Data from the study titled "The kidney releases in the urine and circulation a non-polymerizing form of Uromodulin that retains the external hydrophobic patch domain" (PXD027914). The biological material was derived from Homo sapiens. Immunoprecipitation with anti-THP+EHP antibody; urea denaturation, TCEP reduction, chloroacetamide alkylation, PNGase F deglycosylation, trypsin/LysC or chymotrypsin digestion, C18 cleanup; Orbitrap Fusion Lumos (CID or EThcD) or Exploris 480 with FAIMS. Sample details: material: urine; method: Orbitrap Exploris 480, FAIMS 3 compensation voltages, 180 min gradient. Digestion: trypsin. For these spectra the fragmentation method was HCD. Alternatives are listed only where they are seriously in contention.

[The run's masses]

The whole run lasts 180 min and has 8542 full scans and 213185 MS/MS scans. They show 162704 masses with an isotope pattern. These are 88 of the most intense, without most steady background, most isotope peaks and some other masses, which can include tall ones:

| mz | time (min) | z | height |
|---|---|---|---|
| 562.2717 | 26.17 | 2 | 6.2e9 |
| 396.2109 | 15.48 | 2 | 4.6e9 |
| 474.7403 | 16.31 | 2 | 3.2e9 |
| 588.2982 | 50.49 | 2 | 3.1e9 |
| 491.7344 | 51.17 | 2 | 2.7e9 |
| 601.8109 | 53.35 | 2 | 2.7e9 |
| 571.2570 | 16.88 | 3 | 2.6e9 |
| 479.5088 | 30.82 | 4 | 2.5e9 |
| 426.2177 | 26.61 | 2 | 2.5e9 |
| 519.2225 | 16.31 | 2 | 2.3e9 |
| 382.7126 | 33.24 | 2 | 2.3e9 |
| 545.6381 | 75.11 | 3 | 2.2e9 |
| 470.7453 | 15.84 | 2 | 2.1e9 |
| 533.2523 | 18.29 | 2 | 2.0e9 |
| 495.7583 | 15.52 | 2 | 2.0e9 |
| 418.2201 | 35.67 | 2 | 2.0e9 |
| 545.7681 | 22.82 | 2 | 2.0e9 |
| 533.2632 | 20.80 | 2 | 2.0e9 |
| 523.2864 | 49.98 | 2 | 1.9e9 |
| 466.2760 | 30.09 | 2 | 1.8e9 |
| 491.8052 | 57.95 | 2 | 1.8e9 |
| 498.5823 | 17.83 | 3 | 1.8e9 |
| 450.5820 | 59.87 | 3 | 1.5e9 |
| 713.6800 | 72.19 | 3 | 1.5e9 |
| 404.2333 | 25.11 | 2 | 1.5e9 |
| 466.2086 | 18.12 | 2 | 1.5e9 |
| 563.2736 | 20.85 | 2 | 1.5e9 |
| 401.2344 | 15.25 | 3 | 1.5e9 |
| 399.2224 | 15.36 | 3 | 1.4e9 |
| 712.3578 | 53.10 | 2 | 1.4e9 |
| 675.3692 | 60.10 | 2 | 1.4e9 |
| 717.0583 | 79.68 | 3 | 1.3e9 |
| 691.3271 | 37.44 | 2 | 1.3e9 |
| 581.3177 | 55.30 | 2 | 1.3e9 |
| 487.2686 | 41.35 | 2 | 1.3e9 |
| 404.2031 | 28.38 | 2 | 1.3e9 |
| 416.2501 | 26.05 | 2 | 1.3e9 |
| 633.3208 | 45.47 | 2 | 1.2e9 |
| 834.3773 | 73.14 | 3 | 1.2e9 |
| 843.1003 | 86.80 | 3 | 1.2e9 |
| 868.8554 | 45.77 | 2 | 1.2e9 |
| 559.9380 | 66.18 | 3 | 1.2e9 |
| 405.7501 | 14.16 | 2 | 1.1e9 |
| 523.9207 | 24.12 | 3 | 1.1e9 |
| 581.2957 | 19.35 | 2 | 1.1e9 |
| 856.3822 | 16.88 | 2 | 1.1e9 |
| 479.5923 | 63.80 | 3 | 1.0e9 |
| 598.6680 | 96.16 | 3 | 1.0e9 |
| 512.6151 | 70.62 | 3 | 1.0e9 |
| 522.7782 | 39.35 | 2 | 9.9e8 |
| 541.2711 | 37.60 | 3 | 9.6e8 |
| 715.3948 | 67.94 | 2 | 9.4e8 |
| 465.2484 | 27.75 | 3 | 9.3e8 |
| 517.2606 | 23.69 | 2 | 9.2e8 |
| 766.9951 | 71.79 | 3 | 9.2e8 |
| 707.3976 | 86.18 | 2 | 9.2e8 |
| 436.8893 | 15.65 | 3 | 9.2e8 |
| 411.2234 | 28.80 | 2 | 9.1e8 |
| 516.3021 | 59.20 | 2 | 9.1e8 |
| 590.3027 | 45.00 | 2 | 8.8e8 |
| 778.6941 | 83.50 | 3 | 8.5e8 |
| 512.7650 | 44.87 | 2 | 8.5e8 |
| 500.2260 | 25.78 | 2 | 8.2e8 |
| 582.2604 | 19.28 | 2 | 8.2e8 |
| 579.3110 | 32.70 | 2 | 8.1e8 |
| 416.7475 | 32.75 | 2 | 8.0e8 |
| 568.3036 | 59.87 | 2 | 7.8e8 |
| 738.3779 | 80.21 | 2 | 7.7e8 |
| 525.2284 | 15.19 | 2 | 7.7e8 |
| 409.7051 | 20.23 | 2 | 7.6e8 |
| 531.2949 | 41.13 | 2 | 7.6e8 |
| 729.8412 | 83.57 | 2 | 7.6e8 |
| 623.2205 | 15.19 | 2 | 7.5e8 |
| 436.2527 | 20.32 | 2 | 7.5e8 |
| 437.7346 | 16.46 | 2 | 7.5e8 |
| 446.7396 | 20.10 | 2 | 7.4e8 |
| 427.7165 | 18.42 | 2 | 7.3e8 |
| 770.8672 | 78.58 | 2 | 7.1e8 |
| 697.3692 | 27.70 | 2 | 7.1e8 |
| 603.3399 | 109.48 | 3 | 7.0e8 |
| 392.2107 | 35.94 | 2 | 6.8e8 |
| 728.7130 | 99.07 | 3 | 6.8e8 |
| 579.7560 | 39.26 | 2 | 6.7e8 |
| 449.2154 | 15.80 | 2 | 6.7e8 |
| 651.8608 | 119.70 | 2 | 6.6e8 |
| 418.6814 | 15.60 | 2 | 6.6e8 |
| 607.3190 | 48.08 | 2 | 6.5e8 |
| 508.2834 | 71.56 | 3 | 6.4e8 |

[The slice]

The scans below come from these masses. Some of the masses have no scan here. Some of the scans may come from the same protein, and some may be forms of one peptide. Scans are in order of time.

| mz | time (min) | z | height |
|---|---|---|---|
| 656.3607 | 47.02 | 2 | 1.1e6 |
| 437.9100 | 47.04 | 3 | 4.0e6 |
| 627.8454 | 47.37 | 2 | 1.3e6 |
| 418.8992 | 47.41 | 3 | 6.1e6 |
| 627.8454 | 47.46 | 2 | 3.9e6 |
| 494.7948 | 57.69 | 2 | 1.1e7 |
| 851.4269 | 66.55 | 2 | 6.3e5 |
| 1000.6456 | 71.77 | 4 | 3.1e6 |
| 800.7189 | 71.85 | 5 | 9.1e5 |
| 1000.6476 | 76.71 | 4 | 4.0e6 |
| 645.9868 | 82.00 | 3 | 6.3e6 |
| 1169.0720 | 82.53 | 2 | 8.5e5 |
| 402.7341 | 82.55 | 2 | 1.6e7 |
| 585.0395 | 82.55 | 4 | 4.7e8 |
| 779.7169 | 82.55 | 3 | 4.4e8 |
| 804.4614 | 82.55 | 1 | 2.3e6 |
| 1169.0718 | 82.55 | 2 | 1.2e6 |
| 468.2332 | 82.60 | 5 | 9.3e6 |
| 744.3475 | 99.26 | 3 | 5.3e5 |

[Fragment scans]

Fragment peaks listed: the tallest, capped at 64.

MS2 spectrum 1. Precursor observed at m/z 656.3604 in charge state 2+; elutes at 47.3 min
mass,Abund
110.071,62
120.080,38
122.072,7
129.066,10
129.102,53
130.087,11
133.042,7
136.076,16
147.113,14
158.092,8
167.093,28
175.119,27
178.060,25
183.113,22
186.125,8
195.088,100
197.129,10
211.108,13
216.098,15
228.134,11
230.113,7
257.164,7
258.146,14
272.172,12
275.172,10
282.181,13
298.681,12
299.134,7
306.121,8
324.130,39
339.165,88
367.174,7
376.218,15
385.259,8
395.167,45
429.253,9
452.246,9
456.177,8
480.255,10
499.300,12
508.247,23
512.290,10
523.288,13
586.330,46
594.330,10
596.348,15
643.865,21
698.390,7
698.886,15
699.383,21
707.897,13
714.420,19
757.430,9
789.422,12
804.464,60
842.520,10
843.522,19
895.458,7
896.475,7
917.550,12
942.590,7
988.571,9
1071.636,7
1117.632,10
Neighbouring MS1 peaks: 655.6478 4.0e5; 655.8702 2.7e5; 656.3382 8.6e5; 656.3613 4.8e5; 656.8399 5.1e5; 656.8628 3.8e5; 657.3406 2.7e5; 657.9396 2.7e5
Peptide matches:
- GHEALPLAFTQK, 90%
Protein: Immunoglobulin heavy constant alpha 1 (IGHA1, P01876) (or a close relative)
Peak labels:
- 110.07: imm(H)
- 120.08: imm(F)
- 129.10: y1-H2O
- 130.09: y1-NH3
- 147.11: y1
- 167.09: a2
- 195.09: b2
- 230.11: TQ internal
- 258.15: y2-NH3
- 275.17: y2
- 282.18: ALP internal
- 306.12: b3-H2O
- 324.13: b3
- 367.17: a4
- 376.22: y3
- 395.17: b4
- 429.25: PLAF internal
- 480.26: a5
- 508.25: b5
- 523.29: y4
- 594.33: y5
- 789.42: b8
- 804.46: y7
- 917.55: y8
- 988.57: y9
- 1117.63: y10

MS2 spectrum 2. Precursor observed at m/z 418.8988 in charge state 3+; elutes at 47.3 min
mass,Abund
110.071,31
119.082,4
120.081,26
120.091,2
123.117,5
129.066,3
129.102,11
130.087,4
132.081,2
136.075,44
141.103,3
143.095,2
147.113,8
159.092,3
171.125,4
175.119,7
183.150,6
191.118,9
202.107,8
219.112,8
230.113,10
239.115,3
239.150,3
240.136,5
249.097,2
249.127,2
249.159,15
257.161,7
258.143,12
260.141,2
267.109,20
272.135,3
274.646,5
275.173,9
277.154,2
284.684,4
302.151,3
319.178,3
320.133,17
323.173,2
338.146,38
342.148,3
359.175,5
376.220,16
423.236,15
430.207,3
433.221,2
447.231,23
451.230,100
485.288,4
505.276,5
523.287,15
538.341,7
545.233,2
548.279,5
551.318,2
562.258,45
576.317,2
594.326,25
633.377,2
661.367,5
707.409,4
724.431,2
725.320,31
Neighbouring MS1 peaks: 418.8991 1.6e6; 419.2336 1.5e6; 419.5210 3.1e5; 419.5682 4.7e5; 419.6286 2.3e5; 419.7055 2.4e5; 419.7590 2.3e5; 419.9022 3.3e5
Compared with scan 1, this peptide measures about 57.03 Da lighter. Recurring here: that scan's y1, y2, y3, y4 and y5.
Peptide matches:
- HEALPLAFTQK, 99%
Protein: Immunoglobulin heavy constant alpha 1 (IGHA1, P01876) (or a close relative)
Peak labels:
- 110.07: imm(H)
- 120.08: imm(F)
- 129.10: y1-H2O
- 130.09: y1-NH3
- 147.11: y1
- 191.12: AF-CO internal
- 219.11: AF internal
- 230.11: TQ internal
- 239.12: a2
- 249.10: b2-H2O
- 257.16: y2-H2O
- 258.14: y2-NH3
- 267.11: b2
- 274.65: b5++
- 275.17: y2
- 320.13: b3-H2O
- 338.15: b3
- 376.22: y3
- 423.24: a4
- 433.22: b4-H2O
- 451.23: b4
- 505.28: y4-H2O
- 523.29: y4
- 548.28: b5
- 576.32: y5-H2O
- 594.33: y5
- 633.38: a6
- 661.37: b6
- 707.41: y6

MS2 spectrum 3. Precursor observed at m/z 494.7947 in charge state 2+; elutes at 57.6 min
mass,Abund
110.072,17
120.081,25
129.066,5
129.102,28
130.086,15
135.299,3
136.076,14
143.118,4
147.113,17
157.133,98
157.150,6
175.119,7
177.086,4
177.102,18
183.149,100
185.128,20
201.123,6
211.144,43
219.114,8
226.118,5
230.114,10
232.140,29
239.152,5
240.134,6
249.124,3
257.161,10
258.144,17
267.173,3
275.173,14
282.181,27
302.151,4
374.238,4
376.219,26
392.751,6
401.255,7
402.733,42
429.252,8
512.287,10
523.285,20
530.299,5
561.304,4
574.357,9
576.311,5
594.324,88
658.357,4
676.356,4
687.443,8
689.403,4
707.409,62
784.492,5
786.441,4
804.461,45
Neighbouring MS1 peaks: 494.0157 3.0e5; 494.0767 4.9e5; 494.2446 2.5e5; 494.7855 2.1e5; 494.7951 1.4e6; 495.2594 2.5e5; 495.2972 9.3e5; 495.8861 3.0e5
Against scan 2, the neutral mass is about 266.10 Da lighter. Recurring here: that scan's y1, y2, y3, y4, y5 and y6. Shifted by that mass: that scan's b4 to 185.13 (b2 here), b5 to 282.18 (b3 here).
Peptide matches:
- ALPLAFTQK, 99%
Protein: Immunoglobulin heavy constant alpha 1 (IGHA1, P01876) (or a close relative)
Peak labels:
- 120.08: imm(F)
- 129.10: y1-H2O
- 130.09: y1-NH3
- 147.11: y1
- 157.13: a2
- 183.15: LP-CO internal
- 185.13: b2
- 211.14: LP internal
- 219.11: AF internal
- 230.11: TQ internal
- 249.12: FT internal
- 257.16: y2-H2O
- 258.14: y2-NH3
- 275.17: y2
- 282.18: b3
- 376.22: y3
- 402.73: y7++
- 429.25: PLAF internal
- 523.29: y4
- 530.30: PLAFT internal
- 576.31: y5-H2O
- 594.32: y5
- 658.36: PLAFTQ internal
- 689.40: y6-H2O
- 707.41: y6
- 804.46: y7

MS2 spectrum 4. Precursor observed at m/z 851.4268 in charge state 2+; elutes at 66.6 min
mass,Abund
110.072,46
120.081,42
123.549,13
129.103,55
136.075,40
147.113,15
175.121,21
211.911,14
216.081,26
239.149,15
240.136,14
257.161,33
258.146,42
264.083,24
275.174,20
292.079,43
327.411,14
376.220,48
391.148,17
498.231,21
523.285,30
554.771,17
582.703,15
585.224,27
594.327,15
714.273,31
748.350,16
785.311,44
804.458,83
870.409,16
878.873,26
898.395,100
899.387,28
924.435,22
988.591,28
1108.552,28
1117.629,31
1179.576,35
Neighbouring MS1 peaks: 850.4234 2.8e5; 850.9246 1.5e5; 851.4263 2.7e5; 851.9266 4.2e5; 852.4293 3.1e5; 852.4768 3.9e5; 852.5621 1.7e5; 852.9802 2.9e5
Relative to scan 1, the neutral mass is about 390.13 Da heavier. Shared peaks include scan 1's y1, y2, y3, y4, y5, y7, y9 and y10. Moved by the same mass: that scan's b2 to 585.22 (b5 here), b3 to 714.27 (b6 here), b4 to 785.31 (b7 here), b5 to 898.40 (b8 here), b8 to 1179.58 (b11 here).
Peptide matches:
- C(+57.02)MVGHEALPLAFTQK, 99%
Protein: Immunoglobulin heavy constant alpha 1 (IGHA1, P01876) (or a close relative)
Peak labels:
- 110.07: imm(H)
- 120.08: imm(F)
- 129.10: y1-H2O
- 147.11: y1
- 257.16: y2-H2O
- 258.15: y2-NH3
- 264.08: a2
- 275.17: y2
- 292.08: b2
- 376.22: y3
- 391.15: b3
- 498.23: b9++
- 523.29: y4
- 554.77: b10++
- 585.22: b5
- 594.33: y5
- 714.27: b6
- 785.31: b7
- 804.46: y7
- 898.40: b8
- 988.59: y9
- 1117.63: y10
- 1179.58: b11

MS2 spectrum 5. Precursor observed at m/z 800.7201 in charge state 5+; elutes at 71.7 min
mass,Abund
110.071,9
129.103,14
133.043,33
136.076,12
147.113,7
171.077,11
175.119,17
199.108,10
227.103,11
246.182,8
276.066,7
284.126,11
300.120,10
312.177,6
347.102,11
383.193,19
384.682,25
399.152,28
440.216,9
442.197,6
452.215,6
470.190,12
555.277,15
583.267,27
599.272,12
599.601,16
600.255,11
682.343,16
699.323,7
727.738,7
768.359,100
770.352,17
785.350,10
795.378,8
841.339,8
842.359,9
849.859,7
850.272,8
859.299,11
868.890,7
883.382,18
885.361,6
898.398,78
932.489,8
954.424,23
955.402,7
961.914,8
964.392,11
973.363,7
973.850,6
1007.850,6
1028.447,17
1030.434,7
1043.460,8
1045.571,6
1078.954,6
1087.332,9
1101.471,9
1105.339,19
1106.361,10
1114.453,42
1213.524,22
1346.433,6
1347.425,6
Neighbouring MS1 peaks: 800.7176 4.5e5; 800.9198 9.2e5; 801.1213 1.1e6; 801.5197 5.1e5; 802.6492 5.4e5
Peptide matches:
- GDGW(+15.99)HC(+57.02)EC(+57.02)SPGSC(+57.02)GPGLDC(+57.02)VPEGDALVC(+57.02)ADPC(+57.02)QAHR, 30%
- something unlisted, 70%
Protein: Uromodulin (UMOD, P07911), if the peptide is right
Peak labels:
- 110.07: imm(H)
- 133.04: imm(C(cam))
- 175.12: y1
- 199.11: PE-CO internal
- 227.10: PE internal
- 276.07: DC(+57.02) internal
- 284.13: PEG internal
- 312.18: y2
- 347.10: C(+57.02)AD internal
- 383.19: PGLD internal
- 384.68: y6++
- 399.15: PEGD internal
- 442.20: y7++
- 470.19: PEGDA internal
- 599.27: y16+++
- 599.60: y16+++ iso1
- 699.32: y12++
- 768.36: y6
- 785.35: y14++
- 849.86: y15++
- 850.27: b16-H2O++
- 859.30: b16++
- 883.38: y7
- 885.36: y24+++
- 898.40: y16++
- 954.42: y8
- 973.36: b18++
- 1087.33: b9-H2O
- 1105.34: b9
- 1114.45: y9
- 1213.52: y10
- 1346.43: b12
- 1347.43: b12 iso1

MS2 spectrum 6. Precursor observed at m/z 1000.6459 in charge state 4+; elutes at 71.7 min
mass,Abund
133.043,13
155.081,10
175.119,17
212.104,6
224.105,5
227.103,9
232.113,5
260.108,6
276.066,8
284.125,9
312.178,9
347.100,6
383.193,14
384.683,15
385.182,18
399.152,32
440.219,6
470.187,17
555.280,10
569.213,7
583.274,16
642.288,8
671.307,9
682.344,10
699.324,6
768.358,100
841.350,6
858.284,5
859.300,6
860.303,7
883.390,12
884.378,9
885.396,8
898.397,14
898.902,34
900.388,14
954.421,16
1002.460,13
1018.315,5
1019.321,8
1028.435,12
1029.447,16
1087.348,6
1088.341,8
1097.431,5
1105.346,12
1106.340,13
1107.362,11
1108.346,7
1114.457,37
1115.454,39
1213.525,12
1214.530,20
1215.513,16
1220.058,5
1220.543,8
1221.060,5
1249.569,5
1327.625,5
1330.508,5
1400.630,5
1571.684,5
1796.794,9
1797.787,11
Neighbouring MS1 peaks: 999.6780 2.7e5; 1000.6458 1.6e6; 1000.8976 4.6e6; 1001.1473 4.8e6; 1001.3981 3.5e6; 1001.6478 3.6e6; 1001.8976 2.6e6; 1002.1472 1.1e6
Peptide matches:
- GDGW(+15.99)HC(+57.02)EC(+57.02)SPGSC(+57.02)GPGLDC(+57.02)VPEGDALVC(+57.02)ADPC(+57.02)QAHR, 35%
- something unlisted, 65%
Protein: Uromodulin (UMOD, P07911), if the peptide is right
Peak labels:
- 133.04: imm(C(cam))
- 175.12: y1
- 212.10: GPG internal
- 284.13: PEG internal
- 312.18: y2
- 347.10: C(+57.02)AD internal
- 383.19: PGLD internal
- 384.68: y6++
- 399.15: PEGD internal
- 470.19: PEGDA internal
- 569.21: b5
- 583.27: PEGDAL internal
- 642.29: PGLDC(+57.02)V internal
- 671.31: y5
- 699.32: y12++
- 768.36: y6
- 841.35: y15-NH3++
- 858.28: b7
- 859.30: b16++
- 883.39: y7
- 898.40: y16++
- 954.42: y8
- 1018.32: b8
- 1087.35: b9-H2O
- 1097.43: y9-NH3
- 1105.35: b9
- 1106.34: b9 iso1
- 1114.46: y9
- 1115.45: y9 iso1
- 1213.53: y10

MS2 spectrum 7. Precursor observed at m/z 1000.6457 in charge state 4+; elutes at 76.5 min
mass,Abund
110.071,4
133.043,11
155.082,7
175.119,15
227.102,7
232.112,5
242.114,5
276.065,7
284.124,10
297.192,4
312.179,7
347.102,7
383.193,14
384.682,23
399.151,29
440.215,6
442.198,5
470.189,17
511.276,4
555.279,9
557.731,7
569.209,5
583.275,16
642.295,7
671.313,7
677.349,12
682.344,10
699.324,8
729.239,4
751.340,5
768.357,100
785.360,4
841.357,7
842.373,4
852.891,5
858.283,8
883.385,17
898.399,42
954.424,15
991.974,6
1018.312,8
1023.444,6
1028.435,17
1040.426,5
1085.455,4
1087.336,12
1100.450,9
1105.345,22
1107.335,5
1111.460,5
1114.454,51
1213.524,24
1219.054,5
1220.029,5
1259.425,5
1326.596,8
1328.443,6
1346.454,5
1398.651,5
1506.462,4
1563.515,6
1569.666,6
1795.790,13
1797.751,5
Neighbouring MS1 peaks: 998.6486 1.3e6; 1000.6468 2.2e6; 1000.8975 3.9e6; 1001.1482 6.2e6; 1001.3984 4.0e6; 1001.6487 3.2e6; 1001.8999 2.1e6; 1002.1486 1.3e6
Peptide matches:
- GDGW(+15.99)HC(+57.02)EC(+57.02)SPGSC(+57.02)GPGLDC(+57.02)VPEGDALVC(+57.02)ADPC(+57.02)QAHR, 70%
- something unlisted, 30%
Protein: Uromodulin (UMOD, P07911), if the peptide is right
Peak labels:
- 110.07: imm(H)
- 133.04: imm(C(cam))
- 155.08: PG internal
- 175.12: y1
- 227.10: PE internal
- 242.11: SPG internal
- 276.07: DC(+57.02) internal
- 284.12: PEG internal
- 312.18: y2
- 347.10: C(+57.02)AD internal
- 383.19: PGLD internal
- 384.68: y6++
- 399.15: PEGD internal
- 442.20: y7++
- 470.19: PEGDA internal
- 511.28: y4
- 557.73: y9++
- 569.21: b5
- 583.28: PEGDAL internal
- 642.30: PGLDC(+57.02)V internal
- 671.31: y5
- 699.32: y12++
- 729.24: b6
- 751.34: y6-NH3
- 768.36: y6
- 785.36: y14++
- 841.36: y15-NH3++
- 858.28: b7
- 883.39: y7
- 898.40: y16++
- 954.42: y8
- 1018.31: b8
- 1085.46: y19++
- 1087.34: b9-H2O
- 1105.35: b9
- 1114.45: y9
- 1213.52: y10
- 1219.05: y22++
- 1259.43: b11
- 1326.60: y11
- 1328.44: b12-H2O
- 1346.45: b12
- 1563.52: b14
- 1795.79: y16

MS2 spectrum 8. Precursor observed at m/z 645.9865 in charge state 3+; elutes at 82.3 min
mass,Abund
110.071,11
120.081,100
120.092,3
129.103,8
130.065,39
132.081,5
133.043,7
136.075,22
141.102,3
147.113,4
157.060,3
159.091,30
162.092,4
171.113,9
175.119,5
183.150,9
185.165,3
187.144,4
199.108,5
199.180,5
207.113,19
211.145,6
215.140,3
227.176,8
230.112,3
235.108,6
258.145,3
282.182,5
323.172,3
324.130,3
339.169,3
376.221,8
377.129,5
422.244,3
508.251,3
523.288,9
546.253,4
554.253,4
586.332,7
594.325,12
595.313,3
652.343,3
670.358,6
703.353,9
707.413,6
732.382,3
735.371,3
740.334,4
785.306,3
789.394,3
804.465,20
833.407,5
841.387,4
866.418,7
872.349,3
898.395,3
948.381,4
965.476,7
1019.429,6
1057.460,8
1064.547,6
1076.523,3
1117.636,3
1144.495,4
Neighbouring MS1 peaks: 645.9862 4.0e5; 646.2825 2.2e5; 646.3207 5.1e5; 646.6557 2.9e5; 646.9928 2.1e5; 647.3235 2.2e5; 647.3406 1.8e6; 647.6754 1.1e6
Compared with scan 4, this peptide measures about 234.10 Da heavier. The peaks in common include that scan's y1, y3, y4, y5, y7 and y10. Shifted by that mass: scan 4's b6 to 948.38 (b8 here).
Peptide matches:
- FSC(+57.02)MVGHEALPLAFTQK, 99%
Protein: Immunoglobulin heavy constant alpha 1 (IGHA1, P01876) (or a close relative)
Peak labels:
- 110.07: imm(H)
- 120.08: imm(F)
- 129.10: y1-H2O
- 133.04: imm(C(cam))
- 147.11: y1
- 183.15: LP-CO internal
- 207.11: a2
- 211.15: LP internal
- 235.11: b2
- 258.15: y2-NH3
- 282.18: ALP internal
- 324.13: GHE internal
- 376.22: y3
- 377.13: b3-H2O
- 523.29: y4
- 594.33: y5
- 707.41: y6
- 804.47: y7
- 948.38: b8
- 1117.64: y10

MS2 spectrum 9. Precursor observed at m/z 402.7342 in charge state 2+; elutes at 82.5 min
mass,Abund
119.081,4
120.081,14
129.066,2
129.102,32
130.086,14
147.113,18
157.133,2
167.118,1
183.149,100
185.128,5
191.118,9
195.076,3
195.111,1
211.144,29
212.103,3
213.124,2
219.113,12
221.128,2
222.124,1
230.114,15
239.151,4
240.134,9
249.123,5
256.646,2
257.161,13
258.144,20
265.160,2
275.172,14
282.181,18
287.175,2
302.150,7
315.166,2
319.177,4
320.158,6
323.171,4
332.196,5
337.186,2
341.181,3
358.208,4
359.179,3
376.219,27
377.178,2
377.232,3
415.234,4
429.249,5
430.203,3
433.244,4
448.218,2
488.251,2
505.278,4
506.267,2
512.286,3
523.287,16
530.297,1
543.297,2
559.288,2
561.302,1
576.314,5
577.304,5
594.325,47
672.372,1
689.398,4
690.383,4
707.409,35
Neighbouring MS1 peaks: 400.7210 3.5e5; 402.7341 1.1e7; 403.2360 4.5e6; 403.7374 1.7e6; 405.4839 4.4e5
Relative to scan 3, this peptide measures about 184.12 Da lighter. Recurring here: scan 3's y1, y2, y3, y4, y5 and y6.
Peptide matches:
- PLAFTQK, 99%
Protein: Immunoglobulin heavy constant alpha 1 (IGHA1, P01876) (or a close relative)
Peak labels:
- 120.08: imm(F)
- 129.10: y1-H2O
- 130.09: y1-NH3
- 147.11: y1
- 157.13: LA-CO internal
- 183.15: a2
- 185.13: LA internal
- 191.12: AF-CO internal
- 211.14: b2
- 212.10: TQ-H2O internal
- 219.11: AF internal
- 221.13: FT-CO internal
- 230.11: TQ internal
- 249.12: FT internal
- 257.16: y2-H2O
- 258.14: y2-NH3
- 275.17: y2
- 282.18: b3
- 302.15: AFT-H2O internal
- 320.16: AFT internal
- 332.20: LAF internal
- 358.21: y3-H2O
- 376.22: y3
- 429.25: b4
- 433.24: LAFT internal
- 448.22: AFTQ internal
- 505.28: y4-H2O
- 512.29: b5-H2O
- 523.29: y4
- 530.30: b5
- 576.31: y5-H2O
- 594.33: y5
- 689.40: y6-H2O
- 690.38: y6-NH3
- 707.41: y6

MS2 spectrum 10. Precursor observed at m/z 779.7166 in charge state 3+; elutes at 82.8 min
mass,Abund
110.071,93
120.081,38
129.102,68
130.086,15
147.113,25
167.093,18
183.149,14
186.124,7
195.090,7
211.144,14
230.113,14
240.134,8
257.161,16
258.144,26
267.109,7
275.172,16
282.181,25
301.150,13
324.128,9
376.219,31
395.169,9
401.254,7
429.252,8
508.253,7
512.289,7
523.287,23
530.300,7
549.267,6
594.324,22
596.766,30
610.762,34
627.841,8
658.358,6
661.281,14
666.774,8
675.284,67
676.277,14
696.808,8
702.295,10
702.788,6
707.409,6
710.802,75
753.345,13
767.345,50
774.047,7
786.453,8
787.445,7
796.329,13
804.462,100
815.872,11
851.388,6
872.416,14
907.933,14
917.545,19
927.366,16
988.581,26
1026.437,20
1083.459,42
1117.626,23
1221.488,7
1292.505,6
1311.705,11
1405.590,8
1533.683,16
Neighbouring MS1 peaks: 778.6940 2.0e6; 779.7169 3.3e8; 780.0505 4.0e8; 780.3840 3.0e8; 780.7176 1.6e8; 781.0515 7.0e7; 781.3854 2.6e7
Compared with scan 8, this peptide measures about 401.19 Da heavier. Shared peaks include that scan's y1, y3, y4, y5, y6, y7 and y10.
Peptide matches:
- KGDTFSC(+57.02)MVGHEALPLAFTQK, 99%
Protein: Immunoglobulin heavy constant alpha 1 (IGHA1, P01876)
Peak labels:
- 110.07: imm(H)
- 120.08: imm(F)
- 129.10: y1-H2O
- 130.09: y1-NH3
- 147.11: y1
- 167.09: GH-CO internal
- 183.15: LP-CO internal
- 186.12: b2
- 195.09: GH internal
- 211.14: LP internal
- 230.11: TQ internal
- 257.16: y2-H2O
- 258.14: y2-NH3
- 267.11: HE internal
- 275.17: y2
- 282.18: ALP internal
- 301.15: b3
- 324.13: GHE internal
- 376.22: y3
- 395.17: GHEA internal
- 429.25: PLAF internal
- 523.29: y4
- 530.30: PLAFT internal
- 549.27: b5
- 594.32: y5
- 610.76: b11++
- 627.84: y11++
- 658.36: PLAFTQ internal
- 666.77: b12-NH3++
- 675.28: b12++
- 702.30: b13-NH3++
- 707.41: y6
- 710.80: b13++
- 767.35: b14++
- 774.05: prec-NH3+++
- 786.45: y7-H2O
- 796.33: b7
- 804.46: y7
- 815.87: b15++
- 872.42: b16++
- 907.93: b17++
- 917.55: y8
- 927.37: b8
- 988.58: y9
- 1026.44: b9
- 1083.46: b10
- 1117.63: y10
- 1311.71: y12
- 1533.68: b14

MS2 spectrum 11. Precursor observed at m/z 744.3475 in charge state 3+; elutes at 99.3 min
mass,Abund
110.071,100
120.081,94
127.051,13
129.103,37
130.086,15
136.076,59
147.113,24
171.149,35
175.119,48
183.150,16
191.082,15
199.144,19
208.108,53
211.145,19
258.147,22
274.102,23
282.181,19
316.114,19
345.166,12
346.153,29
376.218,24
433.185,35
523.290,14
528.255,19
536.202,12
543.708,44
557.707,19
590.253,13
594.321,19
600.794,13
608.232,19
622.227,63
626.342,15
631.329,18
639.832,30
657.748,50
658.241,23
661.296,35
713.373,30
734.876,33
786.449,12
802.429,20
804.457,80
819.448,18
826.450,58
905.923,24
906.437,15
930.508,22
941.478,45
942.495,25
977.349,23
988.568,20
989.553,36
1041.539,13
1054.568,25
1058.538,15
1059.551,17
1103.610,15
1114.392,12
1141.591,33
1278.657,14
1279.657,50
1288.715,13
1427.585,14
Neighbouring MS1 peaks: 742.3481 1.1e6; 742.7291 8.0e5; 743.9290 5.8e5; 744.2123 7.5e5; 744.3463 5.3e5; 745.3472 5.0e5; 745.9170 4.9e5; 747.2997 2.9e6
Peptide matches: none found

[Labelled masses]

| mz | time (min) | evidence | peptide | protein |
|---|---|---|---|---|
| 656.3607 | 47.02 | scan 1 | GHEALPLAFTQK | IGHA1 (or a close relative) |
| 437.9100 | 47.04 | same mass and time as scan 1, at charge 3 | GHEALPLAFTQK | IGHA1 (or a close relative) |
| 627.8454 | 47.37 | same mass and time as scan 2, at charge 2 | HEALPLAFTQK | IGHA1 (or a close relative) |
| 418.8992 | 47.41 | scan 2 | HEALPLAFTQK | IGHA1 (or a close relative) |
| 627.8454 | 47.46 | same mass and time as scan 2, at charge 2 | HEALPLAFTQK | IGHA1 (or a close relative) |
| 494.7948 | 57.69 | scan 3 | ALPLAFTQK | IGHA1 (or a close relative) |
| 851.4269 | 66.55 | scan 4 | C(+57.02)MVGHEALPLAFTQK | IGHA1 (or a close relative) |
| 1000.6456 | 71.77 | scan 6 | GDGW(+15.99)HC(+57.02)EC(+57.02)SPGSC(+57.02)GPGLDC(+57.02)VPEGDALVC(+57.02)ADPC(+57.02)QAHR (only a guess) | UMOD, if the peptide is right |
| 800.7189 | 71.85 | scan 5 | GDGW(+15.99)HC(+57.02)EC(+57.02)SPGSC(+57.02)GPGLDC(+57.02)VPEGDALVC(+57.02)ADPC(+57.02)QAHR (only a guess) | UMOD, if the peptide is right |
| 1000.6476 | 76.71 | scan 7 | GDGW(+15.99)HC(+57.02)EC(+57.02)SPGSC(+57.02)GPGLDC(+57.02)VPEGDALVC(+57.02)ADPC(+57.02)QAHR (uncertain) | UMOD, if the peptide is right |
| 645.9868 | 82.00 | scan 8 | FSC(+57.02)MVGHEALPLAFTQK | IGHA1 (or a close relative) |
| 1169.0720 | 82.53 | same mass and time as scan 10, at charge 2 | KGDTFSC(+57.02)MVGHEALPLAFTQK | IGHA1 |
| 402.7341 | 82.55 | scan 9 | PLAFTQK | IGHA1 (or a close relative) |
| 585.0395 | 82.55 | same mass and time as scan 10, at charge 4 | KGDTFSC(+57.02)MVGHEALPLAFTQK | IGHA1 |
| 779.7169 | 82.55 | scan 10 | KGDTFSC(+57.02)MVGHEALPLAFTQK | IGHA1 |
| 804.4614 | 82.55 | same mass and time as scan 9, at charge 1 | PLAFTQK | IGHA1 (or a close relative) |
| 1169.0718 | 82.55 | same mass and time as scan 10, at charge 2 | KGDTFSC(+57.02)MVGHEALPLAFTQK | IGHA1 |
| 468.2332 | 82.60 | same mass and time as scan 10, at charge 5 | KGDTFSC(+57.02)MVGHEALPLAFTQK | IGHA1 |
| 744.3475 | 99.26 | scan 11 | unknown | - |

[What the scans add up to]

- Scans 1, 2, 3, 4, 8, 9 and 10: 7 peptides of Immunoglobulin heavy constant alpha 1 (IGHA1, P01876). These scans cover residues 307-327 of its 398 residues. 6 of the peptides could also come from a close relative.